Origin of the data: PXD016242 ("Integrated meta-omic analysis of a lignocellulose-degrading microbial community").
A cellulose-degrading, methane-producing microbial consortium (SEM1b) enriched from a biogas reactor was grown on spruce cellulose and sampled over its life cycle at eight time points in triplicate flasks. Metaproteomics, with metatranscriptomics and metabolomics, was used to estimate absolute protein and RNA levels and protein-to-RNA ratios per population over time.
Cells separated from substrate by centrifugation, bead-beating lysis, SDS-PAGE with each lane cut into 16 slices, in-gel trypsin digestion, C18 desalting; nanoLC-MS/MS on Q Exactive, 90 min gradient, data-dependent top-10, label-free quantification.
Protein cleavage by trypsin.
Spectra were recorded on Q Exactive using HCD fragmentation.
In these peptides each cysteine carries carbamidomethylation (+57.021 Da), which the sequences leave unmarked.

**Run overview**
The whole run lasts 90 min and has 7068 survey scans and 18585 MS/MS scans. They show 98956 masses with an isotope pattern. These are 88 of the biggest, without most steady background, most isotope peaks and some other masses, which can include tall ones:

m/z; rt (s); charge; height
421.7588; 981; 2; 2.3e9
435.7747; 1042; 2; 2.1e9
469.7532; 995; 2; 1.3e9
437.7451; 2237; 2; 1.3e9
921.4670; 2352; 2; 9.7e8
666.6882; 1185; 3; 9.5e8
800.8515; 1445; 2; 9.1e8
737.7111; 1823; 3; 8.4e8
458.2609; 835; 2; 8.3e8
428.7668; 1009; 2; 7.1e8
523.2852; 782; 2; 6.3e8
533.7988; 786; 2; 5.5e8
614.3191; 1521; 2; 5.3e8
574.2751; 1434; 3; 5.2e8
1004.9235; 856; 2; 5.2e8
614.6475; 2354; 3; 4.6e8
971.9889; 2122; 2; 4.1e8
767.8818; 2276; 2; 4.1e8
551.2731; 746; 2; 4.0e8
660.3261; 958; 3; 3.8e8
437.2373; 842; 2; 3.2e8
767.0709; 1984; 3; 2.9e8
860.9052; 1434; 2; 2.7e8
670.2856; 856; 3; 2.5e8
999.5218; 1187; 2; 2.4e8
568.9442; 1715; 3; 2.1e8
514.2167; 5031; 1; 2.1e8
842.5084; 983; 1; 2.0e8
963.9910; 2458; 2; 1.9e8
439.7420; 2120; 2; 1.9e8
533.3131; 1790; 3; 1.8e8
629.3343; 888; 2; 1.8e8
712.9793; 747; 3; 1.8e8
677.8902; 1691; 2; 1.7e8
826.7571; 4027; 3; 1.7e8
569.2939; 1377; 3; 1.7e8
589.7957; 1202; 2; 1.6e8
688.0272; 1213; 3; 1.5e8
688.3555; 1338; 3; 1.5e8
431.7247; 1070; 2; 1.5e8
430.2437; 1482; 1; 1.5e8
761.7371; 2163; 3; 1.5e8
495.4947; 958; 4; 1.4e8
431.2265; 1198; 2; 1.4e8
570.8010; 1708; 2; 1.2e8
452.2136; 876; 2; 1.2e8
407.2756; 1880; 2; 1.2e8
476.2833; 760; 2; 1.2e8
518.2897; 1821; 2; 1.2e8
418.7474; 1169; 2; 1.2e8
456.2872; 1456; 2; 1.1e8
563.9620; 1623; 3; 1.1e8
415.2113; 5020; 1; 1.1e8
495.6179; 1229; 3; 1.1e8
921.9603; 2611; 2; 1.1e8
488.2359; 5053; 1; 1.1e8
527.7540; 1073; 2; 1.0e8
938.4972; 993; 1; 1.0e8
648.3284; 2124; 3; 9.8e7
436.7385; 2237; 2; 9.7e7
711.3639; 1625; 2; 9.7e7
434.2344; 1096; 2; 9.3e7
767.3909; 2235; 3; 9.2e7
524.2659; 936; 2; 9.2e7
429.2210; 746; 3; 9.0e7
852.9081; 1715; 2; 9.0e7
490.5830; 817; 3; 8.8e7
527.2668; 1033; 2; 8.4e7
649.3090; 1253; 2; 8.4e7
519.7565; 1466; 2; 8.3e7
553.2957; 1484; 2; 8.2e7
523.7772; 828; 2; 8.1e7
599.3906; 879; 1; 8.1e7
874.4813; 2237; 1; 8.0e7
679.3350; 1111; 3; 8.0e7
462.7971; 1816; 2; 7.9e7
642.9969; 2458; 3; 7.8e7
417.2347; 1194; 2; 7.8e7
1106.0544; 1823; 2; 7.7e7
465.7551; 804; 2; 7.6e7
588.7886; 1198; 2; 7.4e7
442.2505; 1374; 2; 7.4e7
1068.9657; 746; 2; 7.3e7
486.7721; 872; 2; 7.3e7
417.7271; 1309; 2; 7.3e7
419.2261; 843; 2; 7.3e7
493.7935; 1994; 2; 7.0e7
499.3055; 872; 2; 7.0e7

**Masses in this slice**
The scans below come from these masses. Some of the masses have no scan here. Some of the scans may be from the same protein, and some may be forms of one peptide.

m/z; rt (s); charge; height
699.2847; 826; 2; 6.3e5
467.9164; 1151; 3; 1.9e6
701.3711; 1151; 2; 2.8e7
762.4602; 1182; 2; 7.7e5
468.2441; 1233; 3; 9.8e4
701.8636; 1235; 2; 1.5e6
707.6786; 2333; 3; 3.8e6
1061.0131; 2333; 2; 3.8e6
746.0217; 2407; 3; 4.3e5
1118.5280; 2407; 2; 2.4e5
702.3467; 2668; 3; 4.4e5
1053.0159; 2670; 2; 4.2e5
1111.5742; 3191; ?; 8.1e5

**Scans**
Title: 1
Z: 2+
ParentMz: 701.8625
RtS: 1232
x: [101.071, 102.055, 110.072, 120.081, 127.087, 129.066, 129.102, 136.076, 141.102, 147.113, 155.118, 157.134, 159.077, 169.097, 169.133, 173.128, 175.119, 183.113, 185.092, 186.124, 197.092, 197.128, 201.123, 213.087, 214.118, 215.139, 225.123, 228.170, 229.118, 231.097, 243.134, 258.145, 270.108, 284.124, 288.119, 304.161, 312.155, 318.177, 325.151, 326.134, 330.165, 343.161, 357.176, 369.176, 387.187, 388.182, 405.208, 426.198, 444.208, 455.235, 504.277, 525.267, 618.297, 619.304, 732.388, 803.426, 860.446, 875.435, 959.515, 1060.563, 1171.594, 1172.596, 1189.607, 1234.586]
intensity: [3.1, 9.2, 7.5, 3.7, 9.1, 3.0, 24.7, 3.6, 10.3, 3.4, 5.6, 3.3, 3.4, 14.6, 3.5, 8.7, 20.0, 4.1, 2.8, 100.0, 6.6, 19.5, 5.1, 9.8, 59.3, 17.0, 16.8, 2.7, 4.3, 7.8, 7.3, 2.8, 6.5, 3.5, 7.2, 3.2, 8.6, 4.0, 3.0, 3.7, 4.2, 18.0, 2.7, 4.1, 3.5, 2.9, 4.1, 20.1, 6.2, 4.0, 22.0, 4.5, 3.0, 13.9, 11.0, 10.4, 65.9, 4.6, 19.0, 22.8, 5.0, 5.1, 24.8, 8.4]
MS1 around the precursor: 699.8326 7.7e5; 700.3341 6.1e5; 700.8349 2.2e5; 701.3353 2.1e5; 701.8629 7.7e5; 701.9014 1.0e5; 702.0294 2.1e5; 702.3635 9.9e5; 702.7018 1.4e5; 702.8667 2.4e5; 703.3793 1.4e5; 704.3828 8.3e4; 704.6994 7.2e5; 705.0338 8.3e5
Proposed peptide: NVQ[Deamidated]TVGAIDVTER 0.99
From: Hydrogenase, Fe-only (Cthe_0342, A3DCA1, Acetivibrio thermocellus)
Explained peaks:
186.124	a_2
860.446	y_8
214.118	b_2
1189.607	y_11
1060.563	y_10
504.277	y_4
426.198	b_4-H2O
175.119	y_1
959.515	y_9
343.161	b_3
619.304	y_5
732.388	y_6
803.426	y_7
213.087	internal-Q[Deamidated]T-H2O
102.055	imm E
173.128	internal-TV-CO
312.155	internal-VQ[Deamidated]T-H2O
231.097	internal-Q[Deamidated]T
197.092	b_2-NH3
444.208	b_4
1172.596	y_11-H2O isotope
201.123	internal-TV
1171.594	y_11-H2O
525.267	b_5-H2O
229.118	internal-VQ[Deamidated]
330.165	internal-VQ[Deamidated]T
183.113	internal-TV-H2O
405.208	y_3
326.134	b_3-NH3
387.187	internal-Q[Deamidated]TVG
304.161	y_2
101.071	internal-GA-CO
325.151	b_3-H2O
129.066	internal-GA
388.182	y_3-NH3
258.145	internal-TVG
357.176	internal-GAID

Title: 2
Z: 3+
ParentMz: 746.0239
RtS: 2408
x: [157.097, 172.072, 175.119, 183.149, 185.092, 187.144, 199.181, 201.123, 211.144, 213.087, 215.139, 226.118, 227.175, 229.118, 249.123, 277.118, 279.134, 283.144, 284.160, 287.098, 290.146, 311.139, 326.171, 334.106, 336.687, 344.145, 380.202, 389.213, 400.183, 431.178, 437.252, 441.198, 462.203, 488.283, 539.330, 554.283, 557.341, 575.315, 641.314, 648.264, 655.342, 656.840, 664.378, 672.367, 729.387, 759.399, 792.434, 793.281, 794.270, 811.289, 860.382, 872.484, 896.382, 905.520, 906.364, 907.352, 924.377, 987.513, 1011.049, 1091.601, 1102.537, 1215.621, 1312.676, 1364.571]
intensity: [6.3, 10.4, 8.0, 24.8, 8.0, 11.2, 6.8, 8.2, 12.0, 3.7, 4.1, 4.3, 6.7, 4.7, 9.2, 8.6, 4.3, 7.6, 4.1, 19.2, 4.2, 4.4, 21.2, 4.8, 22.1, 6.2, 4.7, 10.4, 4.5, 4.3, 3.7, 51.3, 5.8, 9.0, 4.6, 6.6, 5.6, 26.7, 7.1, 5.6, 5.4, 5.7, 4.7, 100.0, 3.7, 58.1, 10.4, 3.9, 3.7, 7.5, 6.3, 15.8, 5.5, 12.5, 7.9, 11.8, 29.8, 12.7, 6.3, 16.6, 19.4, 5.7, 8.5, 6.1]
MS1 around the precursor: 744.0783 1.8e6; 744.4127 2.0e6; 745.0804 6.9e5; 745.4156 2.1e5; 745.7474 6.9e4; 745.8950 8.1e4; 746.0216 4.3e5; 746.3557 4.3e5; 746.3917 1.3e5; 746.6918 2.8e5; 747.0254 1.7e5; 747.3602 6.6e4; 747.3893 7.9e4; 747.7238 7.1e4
Proposed peptide: FEGEM[Oxidation]SNLPIDDLSPSVVRD 0.99
From: Hydrogenase, Fe-only (Cthe_0342, A3DCA1, Acetivibrio thermocellus)
Explained peaks:
672.367	y_6
759.399	y_7
441.198	internal-PIDD
924.377	b_8
575.315	y_5
183.149	internal-LP-CO
336.687	y_6^2+
326.171	internal-PID
1102.537	y_10
872.484	y_8
987.513	y_9
211.144	internal-LP
907.352	b_8-NH3
389.213	y_3
249.123	a_2
488.283	y_4
277.118	b_2
1312.676	y_12
201.123	internal-LS
185.092	internal-SP
906.364	b_8-H2O
811.289	b_7
641.314	internal-PIDDLS
554.283	internal-PIDDL
860.382	b_8-CH4SO
157.097	internal-SP-CO
344.145	internal-IDD
1364.571	b_12
462.203	internal-M[Oxidation]SNL
656.840	y_12^2+
1215.621	y_11
896.382	a_8
655.342	y_6-NH3
334.106	internal-GEM[Oxidation]
229.118	internal-ID
380.202	y_7^2+
539.330	internal-PSVVR
431.178	internal-DDLS
290.146	y_2
284.160	internal-PSV
793.281	b_7-H2O
794.270	b_7-NH3

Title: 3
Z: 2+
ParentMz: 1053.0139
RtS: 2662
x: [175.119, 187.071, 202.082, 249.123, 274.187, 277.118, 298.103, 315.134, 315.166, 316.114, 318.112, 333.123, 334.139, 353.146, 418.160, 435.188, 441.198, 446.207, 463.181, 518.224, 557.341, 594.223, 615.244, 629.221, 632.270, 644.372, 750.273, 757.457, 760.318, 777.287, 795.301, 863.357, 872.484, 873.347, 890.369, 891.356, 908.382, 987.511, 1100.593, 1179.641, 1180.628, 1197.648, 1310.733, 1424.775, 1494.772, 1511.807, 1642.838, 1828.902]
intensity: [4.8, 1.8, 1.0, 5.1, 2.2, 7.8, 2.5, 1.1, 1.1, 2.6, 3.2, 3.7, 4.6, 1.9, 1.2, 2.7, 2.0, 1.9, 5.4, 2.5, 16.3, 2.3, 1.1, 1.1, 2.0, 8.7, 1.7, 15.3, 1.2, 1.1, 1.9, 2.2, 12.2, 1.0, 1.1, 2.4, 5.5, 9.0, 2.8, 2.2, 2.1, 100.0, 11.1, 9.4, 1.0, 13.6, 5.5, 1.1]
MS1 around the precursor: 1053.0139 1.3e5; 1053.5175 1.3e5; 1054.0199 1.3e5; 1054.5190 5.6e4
Proposed peptide: FEGEMSNLPIDDLSPSVVR 0.99
From: Hydrogenase, Fe-only (Cthe_0342, A3DCA1, Acetivibrio thermocellus)
Explained peaks:
1197.648	y_11
557.341	y_5
757.457	y_7
1511.807	y_14
872.484	y_8
1310.733	y_12
1424.775	y_13
987.511	y_9
644.372	y_6
277.118	b_2
1642.838	y_15
908.382	b_8
463.181	b_4
249.123	a_2
175.119	y_1
334.139	b_3
333.123	internal-MSN
318.112	internal-GEM
1100.593	y_10
435.188	a_4
316.114	internal-EGE
298.103	internal-EGE-H2O
891.356	b_8-NH3
594.223	b_5
1179.641	y_11-H2O
274.187	y_2
1180.628	y_11-NH3
441.198	internal-PIDD
795.301	b_7
446.207	internal-MSNL
187.071	internal-EG
315.166	internal-SNL
777.287	b_7-H2O
890.369	b_8-H2O
1828.902	y_17
202.082	internal-SN
1494.772	y_14-NH3

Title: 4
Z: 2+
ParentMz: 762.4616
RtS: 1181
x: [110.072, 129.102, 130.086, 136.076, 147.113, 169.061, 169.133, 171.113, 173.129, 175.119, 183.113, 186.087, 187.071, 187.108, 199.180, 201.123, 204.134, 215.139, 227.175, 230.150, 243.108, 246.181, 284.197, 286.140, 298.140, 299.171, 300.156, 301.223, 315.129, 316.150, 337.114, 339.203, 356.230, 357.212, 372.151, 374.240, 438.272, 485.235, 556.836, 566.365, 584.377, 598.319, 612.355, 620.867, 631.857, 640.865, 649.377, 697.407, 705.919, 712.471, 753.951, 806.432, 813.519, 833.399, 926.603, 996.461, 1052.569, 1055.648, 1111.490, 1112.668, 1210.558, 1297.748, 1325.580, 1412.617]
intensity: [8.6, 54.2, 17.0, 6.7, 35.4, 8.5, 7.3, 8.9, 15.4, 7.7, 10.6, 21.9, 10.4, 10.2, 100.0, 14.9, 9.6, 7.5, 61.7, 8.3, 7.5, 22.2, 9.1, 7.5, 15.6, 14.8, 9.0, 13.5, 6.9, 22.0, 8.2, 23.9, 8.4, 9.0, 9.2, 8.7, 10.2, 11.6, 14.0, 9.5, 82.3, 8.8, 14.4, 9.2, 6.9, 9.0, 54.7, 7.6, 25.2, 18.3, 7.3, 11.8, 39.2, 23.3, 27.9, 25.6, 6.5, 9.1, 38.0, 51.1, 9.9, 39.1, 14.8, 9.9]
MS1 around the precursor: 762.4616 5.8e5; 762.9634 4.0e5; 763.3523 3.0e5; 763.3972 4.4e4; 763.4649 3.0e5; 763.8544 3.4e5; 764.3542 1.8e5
Proposed peptide: not identified

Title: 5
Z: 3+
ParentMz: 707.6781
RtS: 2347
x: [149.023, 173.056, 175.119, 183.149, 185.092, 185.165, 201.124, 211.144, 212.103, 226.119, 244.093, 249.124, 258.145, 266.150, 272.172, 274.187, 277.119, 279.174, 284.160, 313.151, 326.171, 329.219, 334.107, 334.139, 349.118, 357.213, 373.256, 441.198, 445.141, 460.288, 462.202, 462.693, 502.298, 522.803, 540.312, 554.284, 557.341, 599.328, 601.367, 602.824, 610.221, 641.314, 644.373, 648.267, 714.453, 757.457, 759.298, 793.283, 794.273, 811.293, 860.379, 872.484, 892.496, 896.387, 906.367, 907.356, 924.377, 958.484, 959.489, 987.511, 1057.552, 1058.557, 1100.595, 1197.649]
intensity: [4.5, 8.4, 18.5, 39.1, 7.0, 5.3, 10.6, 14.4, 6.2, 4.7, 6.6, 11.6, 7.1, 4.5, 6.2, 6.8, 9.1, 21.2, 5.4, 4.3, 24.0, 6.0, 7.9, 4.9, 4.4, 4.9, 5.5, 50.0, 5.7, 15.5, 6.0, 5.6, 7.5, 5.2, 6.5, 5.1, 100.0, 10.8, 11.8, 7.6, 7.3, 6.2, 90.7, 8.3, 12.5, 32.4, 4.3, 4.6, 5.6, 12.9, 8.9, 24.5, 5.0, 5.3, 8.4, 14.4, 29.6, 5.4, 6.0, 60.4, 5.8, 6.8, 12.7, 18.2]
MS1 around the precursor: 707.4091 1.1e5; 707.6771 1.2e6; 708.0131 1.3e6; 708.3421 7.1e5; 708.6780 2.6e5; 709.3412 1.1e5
Against scan 3, the neutral mass is about 16.00 Da heavier. The peaks in common include scan 3's y_2, y_5, y_6, y_7, y_8, y_9, y_10 and y_11. Moved by the same mass: that scan's b_5 to 610.221, b_7 to 811.293, b_8 to 924.377.
Proposed peptide: FEGEM[Oxidation]SNLPIDDLSPSVVR 0.99
From: Hydrogenase, Fe-only (Cthe_0342, A3DCA1, Acetivibrio thermocellus)
Explained peaks:
557.341	y_5
644.373	y_6
987.511	y_9
441.198	internal-PIDD
183.149	internal-LP-CO
757.457	y_7
924.377	b_8
872.484	y_8
326.171	internal-PID
279.174	y_5^2+
175.119	y_1
1197.649	y_11
460.288	y_4
211.144	internal-LP
907.356	b_8-NH3
811.293	b_7
1100.595	y_10
249.124	a_2
599.328	y_11^2+
201.124	internal-LS
277.119	b_2
860.379	b_8-CH4SO
906.367	b_8-H2O
334.107	internal-GEM[Oxidation]
610.221	b_5
185.092	internal-SP
274.187	y_2
540.312	y_5-NH3
641.314	internal-PIDDLS
462.202	internal-M[Oxidation]SNL
794.273	b_7-NH3
373.256	y_3
284.160	internal-PSV
896.387	a_8
554.284	internal-PIDDL
334.139	b_3
793.283	b_7-H2O
266.150	internal-PSV-H2O
349.118	internal-M[Oxidation]SN

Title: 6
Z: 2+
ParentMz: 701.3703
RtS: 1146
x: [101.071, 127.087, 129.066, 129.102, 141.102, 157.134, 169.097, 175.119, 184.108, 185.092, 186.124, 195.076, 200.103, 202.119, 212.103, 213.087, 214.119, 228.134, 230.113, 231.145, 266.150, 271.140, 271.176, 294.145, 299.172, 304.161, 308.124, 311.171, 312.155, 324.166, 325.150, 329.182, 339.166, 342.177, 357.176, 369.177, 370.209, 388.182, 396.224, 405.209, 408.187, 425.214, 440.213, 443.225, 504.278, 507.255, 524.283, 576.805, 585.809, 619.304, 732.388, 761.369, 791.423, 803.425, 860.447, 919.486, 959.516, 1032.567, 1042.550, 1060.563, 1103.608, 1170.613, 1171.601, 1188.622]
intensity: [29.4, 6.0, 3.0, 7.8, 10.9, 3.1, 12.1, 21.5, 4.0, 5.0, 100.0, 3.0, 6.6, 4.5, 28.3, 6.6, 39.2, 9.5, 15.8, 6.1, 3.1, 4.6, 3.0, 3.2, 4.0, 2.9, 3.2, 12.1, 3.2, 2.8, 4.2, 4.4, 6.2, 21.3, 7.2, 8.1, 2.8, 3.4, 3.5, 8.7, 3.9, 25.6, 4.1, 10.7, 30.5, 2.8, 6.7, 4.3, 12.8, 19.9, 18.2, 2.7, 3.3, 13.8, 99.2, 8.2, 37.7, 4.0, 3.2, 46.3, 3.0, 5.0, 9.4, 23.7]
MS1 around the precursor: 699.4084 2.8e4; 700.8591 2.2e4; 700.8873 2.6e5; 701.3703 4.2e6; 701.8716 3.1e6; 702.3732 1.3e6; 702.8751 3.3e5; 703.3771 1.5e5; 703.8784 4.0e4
Against scan 1, the neutral mass is about 0.98 Da lighter. The peaks in common include scan 1's y_3, y_4, y_5, y_6, y_7, y_8, y_9 and y_10. Shifted by that mass: scan 1's b_3 to 342.177, b_4 to 443.225, y_11 to 1188.622.
Proposed peptide: NVQTVGAIDVTER 0.99
From: Hydrogenase, Fe-only (Cthe_0342, A3DCA1, Acetivibrio thermocellus)
Explained peaks:
186.124	a_2
860.447	y_8
1060.563	y_10
214.119	b_2
959.516	y_9
504.278	y_4
101.071	imm Q
212.103	internal-QT-H2O
425.214	b_4-H2O
1188.622	y_11
175.119	y_1
342.177	b_3
619.304	y_5
732.388	y_6
230.113	internal-QT
803.425	y_7
585.809	y_11-H2O^2+
311.171	internal-VQT-H2O
443.225	b_4
228.134	internal-VQ
1171.601	y_11-NH3
405.209	y_3
357.176	internal-GAID
524.283	b_5-H2O
1170.613	y_11-H2O
202.119	internal-QT-CO
329.182	internal-VQT
325.150	b_3-NH3
388.182	y_3-NH3
1042.550	y_10-H2O
304.161	y_2
324.166	b_3-H2O
Likely co-fragmented peptide: AGAVALGAGSSLTAGAK, charge 2, m/z 701.39; its peaks: b_2 129.066, b_3 200.103, b_4 299.172, b_5 370.209, y_9 791.423, y_11 919.486, y_12 1032.567, y_13 1103.608

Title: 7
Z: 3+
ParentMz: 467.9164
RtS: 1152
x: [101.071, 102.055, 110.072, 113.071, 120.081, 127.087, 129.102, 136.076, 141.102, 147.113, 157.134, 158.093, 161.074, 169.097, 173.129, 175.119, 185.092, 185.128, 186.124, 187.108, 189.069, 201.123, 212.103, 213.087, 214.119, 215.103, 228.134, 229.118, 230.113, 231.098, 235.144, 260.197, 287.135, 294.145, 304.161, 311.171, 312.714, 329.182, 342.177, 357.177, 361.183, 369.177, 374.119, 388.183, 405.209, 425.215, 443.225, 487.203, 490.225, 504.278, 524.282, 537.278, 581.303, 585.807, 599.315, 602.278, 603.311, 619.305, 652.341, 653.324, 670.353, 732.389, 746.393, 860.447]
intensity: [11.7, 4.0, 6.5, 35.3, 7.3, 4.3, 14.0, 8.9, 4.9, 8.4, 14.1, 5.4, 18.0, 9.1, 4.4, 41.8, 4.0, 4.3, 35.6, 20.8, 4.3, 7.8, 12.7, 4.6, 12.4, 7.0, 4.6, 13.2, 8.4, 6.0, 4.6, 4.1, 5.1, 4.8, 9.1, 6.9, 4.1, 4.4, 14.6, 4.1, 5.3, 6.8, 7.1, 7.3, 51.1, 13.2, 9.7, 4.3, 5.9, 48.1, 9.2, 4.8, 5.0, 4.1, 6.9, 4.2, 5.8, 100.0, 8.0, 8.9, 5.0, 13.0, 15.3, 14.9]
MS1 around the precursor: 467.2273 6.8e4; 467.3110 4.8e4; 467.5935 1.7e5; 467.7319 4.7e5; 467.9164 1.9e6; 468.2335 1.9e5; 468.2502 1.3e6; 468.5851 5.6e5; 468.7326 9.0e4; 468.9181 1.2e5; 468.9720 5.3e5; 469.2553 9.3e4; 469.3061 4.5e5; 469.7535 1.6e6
Same neutral mass as scan 6, in a different charge state and at about the same time. Recurring here: scan 6's b_4, y_1, y_2, y_3, y_4, y_5, y_6 and y_8.
Proposed peptide: NVQTVGAIDVTER 0.99
From: Hydrogenase, Fe-only (Cthe_0342, A3DCA1, Acetivibrio thermocellus)
Explained peaks:
619.305	y_5
405.209	y_3
504.278	y_4
175.119	y_1
186.124	a_2
187.108	internal-DV-CO
860.447	y_8
342.177	b_3
157.134	internal-AI-CO
425.215	b_4-H2O
229.118	internal-ID
732.389	y_6
212.103	internal-QT-H2O
214.119	b_2
101.071	imm Q
443.225	b_4
524.282	b_5-H2O
304.161	y_2
653.324	b_7-NH3
230.113	internal-QT
652.341	b_7-H2O
201.123	internal-TV
388.183	y_3-NH3
215.103	internal-DV
311.171	internal-VQT-H2O
599.315	b_6
231.098	internal-TE
158.093	y_1-NH3
287.135	y_2-NH3
670.353	b_7
581.303	b_6-H2O
228.134	internal-VQ
213.087	internal-TE-H2O
329.182	internal-VQT
173.129	internal-TV-CO
185.128	internal-AI
602.278	y_5-NH3
357.177	internal-GAID
585.807	y_11-H2O^2+
102.055	imm E

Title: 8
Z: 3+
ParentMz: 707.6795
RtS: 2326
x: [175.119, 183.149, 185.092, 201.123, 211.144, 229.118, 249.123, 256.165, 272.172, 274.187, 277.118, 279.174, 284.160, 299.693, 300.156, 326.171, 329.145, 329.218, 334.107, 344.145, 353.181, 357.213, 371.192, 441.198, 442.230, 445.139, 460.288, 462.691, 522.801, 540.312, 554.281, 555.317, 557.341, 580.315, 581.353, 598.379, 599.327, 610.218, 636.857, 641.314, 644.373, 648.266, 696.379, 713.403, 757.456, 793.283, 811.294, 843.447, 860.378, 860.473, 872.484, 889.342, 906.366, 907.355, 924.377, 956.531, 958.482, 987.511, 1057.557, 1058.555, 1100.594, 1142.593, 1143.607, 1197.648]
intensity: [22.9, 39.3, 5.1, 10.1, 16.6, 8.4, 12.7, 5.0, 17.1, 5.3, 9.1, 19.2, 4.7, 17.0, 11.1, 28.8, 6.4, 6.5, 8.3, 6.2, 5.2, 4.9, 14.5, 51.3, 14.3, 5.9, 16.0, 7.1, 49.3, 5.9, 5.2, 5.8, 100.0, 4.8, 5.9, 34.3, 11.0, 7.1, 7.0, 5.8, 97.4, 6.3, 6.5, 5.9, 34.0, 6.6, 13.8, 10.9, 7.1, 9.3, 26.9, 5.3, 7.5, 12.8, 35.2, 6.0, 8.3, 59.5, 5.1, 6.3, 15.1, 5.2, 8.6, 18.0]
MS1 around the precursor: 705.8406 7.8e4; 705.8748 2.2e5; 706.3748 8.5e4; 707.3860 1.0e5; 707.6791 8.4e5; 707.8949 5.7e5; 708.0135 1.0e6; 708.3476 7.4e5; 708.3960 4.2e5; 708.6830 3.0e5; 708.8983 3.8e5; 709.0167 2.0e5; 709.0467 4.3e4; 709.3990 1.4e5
The same precursor as scan 5 and at about the same time. Recurring here: scan 5's y_5^2+, y_6, y_7, y_8, y_9, y_10, y_11 and y_11^2+.
Proposed peptide: FEGEM[Oxidation]SNLPIDDLSPSVVR 0.99
From: Hydrogenase, Fe-only (Cthe_0342, A3DCA1, Acetivibrio thermocellus)
Explained peaks:
557.341	y_5
644.373	y_6
987.511	y_9
441.198	internal-PIDD
183.149	internal-LP-CO
924.377	b_8
757.456	y_7
326.171	internal-PID
872.484	y_8
175.119	y_1
279.174	y_5^2+
1197.648	y_11
211.144	internal-LP
460.288	y_4
1100.594	y_10
371.192	internal-SPSV
811.294	b_7
907.355	b_8-NH3
249.123	a_2
599.327	y_11^2+
201.123	internal-LS
277.118	b_2
229.118	internal-ID
334.107	internal-GEM[Oxidation]
906.366	b_8-H2O
610.218	b_5
860.378	b_8-CH4SO
793.283	b_7-H2O
344.145	internal-IDD
540.312	y_5-NH3
641.314	internal-PIDDLS
274.187	y_2
554.281	internal-PIDDL
185.092	internal-SP
284.160	internal-PSV

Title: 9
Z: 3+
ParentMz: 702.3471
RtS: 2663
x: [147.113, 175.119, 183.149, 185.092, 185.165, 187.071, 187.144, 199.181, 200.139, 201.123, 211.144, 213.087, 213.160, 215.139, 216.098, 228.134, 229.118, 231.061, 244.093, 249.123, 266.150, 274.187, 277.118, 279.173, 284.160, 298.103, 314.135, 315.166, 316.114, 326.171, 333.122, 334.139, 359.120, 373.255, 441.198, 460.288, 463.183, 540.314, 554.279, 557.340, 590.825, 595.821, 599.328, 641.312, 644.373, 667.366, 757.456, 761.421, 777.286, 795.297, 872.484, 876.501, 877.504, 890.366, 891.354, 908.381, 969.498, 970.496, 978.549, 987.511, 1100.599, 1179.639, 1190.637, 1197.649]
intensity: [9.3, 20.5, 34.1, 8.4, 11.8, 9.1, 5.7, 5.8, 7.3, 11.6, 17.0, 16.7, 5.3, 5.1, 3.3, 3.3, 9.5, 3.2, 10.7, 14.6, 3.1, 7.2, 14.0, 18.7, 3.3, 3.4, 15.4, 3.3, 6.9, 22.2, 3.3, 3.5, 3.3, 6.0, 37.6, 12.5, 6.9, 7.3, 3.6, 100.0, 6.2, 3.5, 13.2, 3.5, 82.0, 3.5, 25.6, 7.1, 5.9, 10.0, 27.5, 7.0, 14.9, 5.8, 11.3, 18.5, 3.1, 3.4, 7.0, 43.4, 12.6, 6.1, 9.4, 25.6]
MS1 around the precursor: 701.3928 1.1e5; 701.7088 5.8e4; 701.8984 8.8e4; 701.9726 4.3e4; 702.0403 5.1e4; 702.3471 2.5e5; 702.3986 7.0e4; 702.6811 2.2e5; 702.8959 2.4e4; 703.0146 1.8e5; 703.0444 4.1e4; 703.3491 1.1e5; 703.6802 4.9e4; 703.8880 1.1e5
Same neutral mass as scan 3, at another charge and at about the same time. The peaks in common include scan 3's y_2, y_5, y_6, y_7, y_8, y_9, y_10 and y_11.
Proposed peptide: FEGEMSNLPIDDLSPSVVR 0.99
From: Hydrogenase, Fe-only (Cthe_0342, A3DCA1, Acetivibrio thermocellus)
Explained peaks:
557.340	y_5
644.373	y_6
987.511	y_9
441.198	internal-PIDD
183.149	internal-LP-CO
872.484	y_8
1197.649	y_11
757.456	y_7
326.171	internal-PID
175.119	y_1
279.173	y_5^2+
908.381	b_8
211.144	internal-LP
249.123	a_2
277.118	b_2
599.328	y_11^2+
1100.599	y_10
460.288	y_4
201.123	internal-LS
891.354	b_8-NH3
795.297	b_7
229.118	internal-ID
187.071	internal-EG
185.092	internal-SP
200.139	internal-NL-CO
540.314	y_5-NH3
274.187	y_2
463.183	b_4
316.114	internal-EGE
1179.639	y_11-H2O
373.255	y_3
777.286	b_7-H2O
890.366	b_8-H2O
554.279	internal-PIDDL
334.139	b_3
641.312	internal-PIDDLS
298.103	internal-EGE-H2O
970.496	y_9-H2O isotope
284.160	internal-PSV
333.122	internal-MSN
315.166	internal-SNL
228.134	internal-NL
231.061	internal-DD
266.150	internal-PSV-H2O
969.498	y_9-H2O

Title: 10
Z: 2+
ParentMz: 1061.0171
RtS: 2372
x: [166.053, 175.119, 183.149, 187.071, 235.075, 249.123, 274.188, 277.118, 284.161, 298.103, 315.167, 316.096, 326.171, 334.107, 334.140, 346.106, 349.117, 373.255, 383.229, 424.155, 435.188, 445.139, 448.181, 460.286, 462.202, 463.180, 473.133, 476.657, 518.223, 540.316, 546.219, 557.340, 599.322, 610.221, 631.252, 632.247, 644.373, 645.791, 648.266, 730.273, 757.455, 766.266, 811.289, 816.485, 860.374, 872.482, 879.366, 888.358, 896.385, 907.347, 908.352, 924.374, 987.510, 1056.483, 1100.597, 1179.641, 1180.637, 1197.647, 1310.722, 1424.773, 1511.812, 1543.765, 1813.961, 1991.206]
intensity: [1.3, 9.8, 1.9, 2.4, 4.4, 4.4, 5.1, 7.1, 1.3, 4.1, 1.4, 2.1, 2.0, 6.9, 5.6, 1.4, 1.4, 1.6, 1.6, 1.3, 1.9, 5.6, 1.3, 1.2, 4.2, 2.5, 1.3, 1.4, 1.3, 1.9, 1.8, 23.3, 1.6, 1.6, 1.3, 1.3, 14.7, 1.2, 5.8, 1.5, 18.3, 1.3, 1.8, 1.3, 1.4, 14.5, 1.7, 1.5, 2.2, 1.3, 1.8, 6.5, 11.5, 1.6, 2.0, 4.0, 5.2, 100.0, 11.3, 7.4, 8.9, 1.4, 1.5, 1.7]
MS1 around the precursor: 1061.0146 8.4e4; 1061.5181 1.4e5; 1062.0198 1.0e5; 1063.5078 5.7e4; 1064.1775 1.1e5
The same neutral mass as scan 8, in a different charge state. The peaks in common include that scan's y_5, y_6, y_7, y_8, y_9, y_10, y_11 and y_11^2+.
Proposed peptide: FEGEM[Oxidation]SNLPIDDLSPSVVR 0.99
From: Hydrogenase, Fe-only (Cthe_0342, A3DCA1, Acetivibrio thermocellus)
Explained peaks:
1197.647	y_11
557.340	y_5
757.455	y_7
644.373	y_6
872.482	y_8
987.510	y_9
1310.722	y_12
175.119	y_1
1511.812	y_14
1424.773	y_13
277.118	b_2
334.107	internal-GEM[Oxidation]
924.374	b_8
334.140	b_3
1180.637	y_11-H2O isotope
274.188	y_2
249.123	a_2
235.075	internal-M[Oxidation]S
462.202	internal-M[Oxidation]SNL
1179.641	y_11-H2O
463.180	b_4
187.071	internal-EG
896.385	a_8
316.096	internal-GEM[Oxidation]-H2O
326.171	internal-PID
1100.597	y_10
435.188	a_4
540.316	y_5-NH3
546.219	b_5-CH4SO
811.289	b_7
383.229	internal-PSVV
610.221	b_5
599.322	y_11^2+
373.255	y_3
315.167	internal-SNL
349.117	internal-M[Oxidation]SN
860.374	b_8-CH4SO
284.161	internal-PSV
907.347	b_8-NH3
460.286	y_4

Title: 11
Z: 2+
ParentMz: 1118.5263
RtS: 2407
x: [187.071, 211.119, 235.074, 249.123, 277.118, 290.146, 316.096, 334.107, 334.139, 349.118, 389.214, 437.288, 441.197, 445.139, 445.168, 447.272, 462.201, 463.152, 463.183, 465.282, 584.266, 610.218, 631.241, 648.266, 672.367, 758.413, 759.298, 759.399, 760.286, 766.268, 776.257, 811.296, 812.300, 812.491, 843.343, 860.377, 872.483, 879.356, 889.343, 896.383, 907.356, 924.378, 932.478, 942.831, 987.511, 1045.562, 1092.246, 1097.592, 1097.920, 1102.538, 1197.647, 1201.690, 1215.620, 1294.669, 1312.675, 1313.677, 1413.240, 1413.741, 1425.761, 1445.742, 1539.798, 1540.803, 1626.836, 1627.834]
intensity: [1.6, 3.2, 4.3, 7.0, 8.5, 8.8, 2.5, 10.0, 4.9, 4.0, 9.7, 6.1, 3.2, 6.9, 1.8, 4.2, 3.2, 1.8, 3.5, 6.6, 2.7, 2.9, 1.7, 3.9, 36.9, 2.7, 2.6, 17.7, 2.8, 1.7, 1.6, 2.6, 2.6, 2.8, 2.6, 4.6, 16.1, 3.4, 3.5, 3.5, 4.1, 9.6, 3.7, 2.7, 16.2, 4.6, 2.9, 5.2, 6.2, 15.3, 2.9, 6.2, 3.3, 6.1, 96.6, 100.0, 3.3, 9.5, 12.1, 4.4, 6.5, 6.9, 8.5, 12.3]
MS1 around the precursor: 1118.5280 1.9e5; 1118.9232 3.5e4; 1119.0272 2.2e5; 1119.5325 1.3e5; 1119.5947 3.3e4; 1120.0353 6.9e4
Same neutral mass as scan 2, at another charge and at about the same time. Recurring here: that scan's y_3, y_6, y_7, y_8, y_9, y_10, y_11 and y_12.
Proposed peptide: FEGEM[Oxidation]SNLPIDDLSPSVVRD 0.99
From: Hydrogenase, Fe-only (Cthe_0342, A3DCA1, Acetivibrio thermocellus)
Explained peaks:
1313.677	y_12 isotope
1312.675	y_12
672.367	y_6
759.399	y_7
987.511	y_9
872.483	y_8
1102.538	y_10
1627.834	y_15 isotope
1425.761	y_13
334.107	internal-GEM[Oxidation]
389.214	y_3
924.378	b_8
290.146	y_2
277.118	b_2
1626.836	y_15
249.123	a_2
1540.803	y_14 isotope
1539.798	y_14
1294.669	y_12-H2O
334.139	b_3
860.377	b_8-CH4SO
235.074	internal-M[Oxidation]S
907.356	b_8-NH3
349.118	internal-M[Oxidation]SN
463.183	b_4
896.383	a_8
1215.620	y_11
462.201	internal-M[Oxidation]SNL
441.197	internal-PIDD
610.218	b_5
812.300	b_7 isotope
811.296	b_7
316.096	internal-GEM[Oxidation]-H2O
463.152	internal-EGEM[Oxidation]
445.168	b_4-H2O
187.071	internal-EG

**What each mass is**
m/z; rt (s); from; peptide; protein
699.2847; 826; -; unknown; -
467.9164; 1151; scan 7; NVQTVGAIDVTER; Hydrogenase, Fe-only (A3DCA1)
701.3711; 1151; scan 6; NVQTVGAIDVTER; Hydrogenase, Fe-only (A3DCA1)
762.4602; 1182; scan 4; unknown; -
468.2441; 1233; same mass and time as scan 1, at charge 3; NVQ[Deamidated]TVGAIDVTER; Hydrogenase, Fe-only (A3DCA1)
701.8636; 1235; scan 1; NVQ[Deamidated]TVGAIDVTER; Hydrogenase, Fe-only (A3DCA1)
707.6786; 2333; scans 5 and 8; FEGEM[Oxidation]SNLPIDDLSPSVVR; Hydrogenase, Fe-only (A3DCA1)
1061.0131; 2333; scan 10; FEGEM[Oxidation]SNLPIDDLSPSVVR; Hydrogenase, Fe-only (A3DCA1)
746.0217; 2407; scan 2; FEGEM[Oxidation]SNLPIDDLSPSVVRD; Hydrogenase, Fe-only (A3DCA1)
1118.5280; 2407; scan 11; FEGEM[Oxidation]SNLPIDDLSPSVVRD; Hydrogenase, Fe-only (A3DCA1)
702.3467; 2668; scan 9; FEGEMSNLPIDDLSPSVVR; Hydrogenase, Fe-only (A3DCA1)
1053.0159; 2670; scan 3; FEGEMSNLPIDDLSPSVVR; Hydrogenase, Fe-only (A3DCA1)
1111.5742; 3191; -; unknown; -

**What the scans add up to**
- Scans 1, 2, 3, 5, 6, 7, 8, 9, 10 and 11: 3 peptides of Hydrogenase, Fe-only (Cthe_0342, A3DCA1, Acetivibrio thermocellus). These scans cover residues 125-144 and 160-172 of its 582 residues.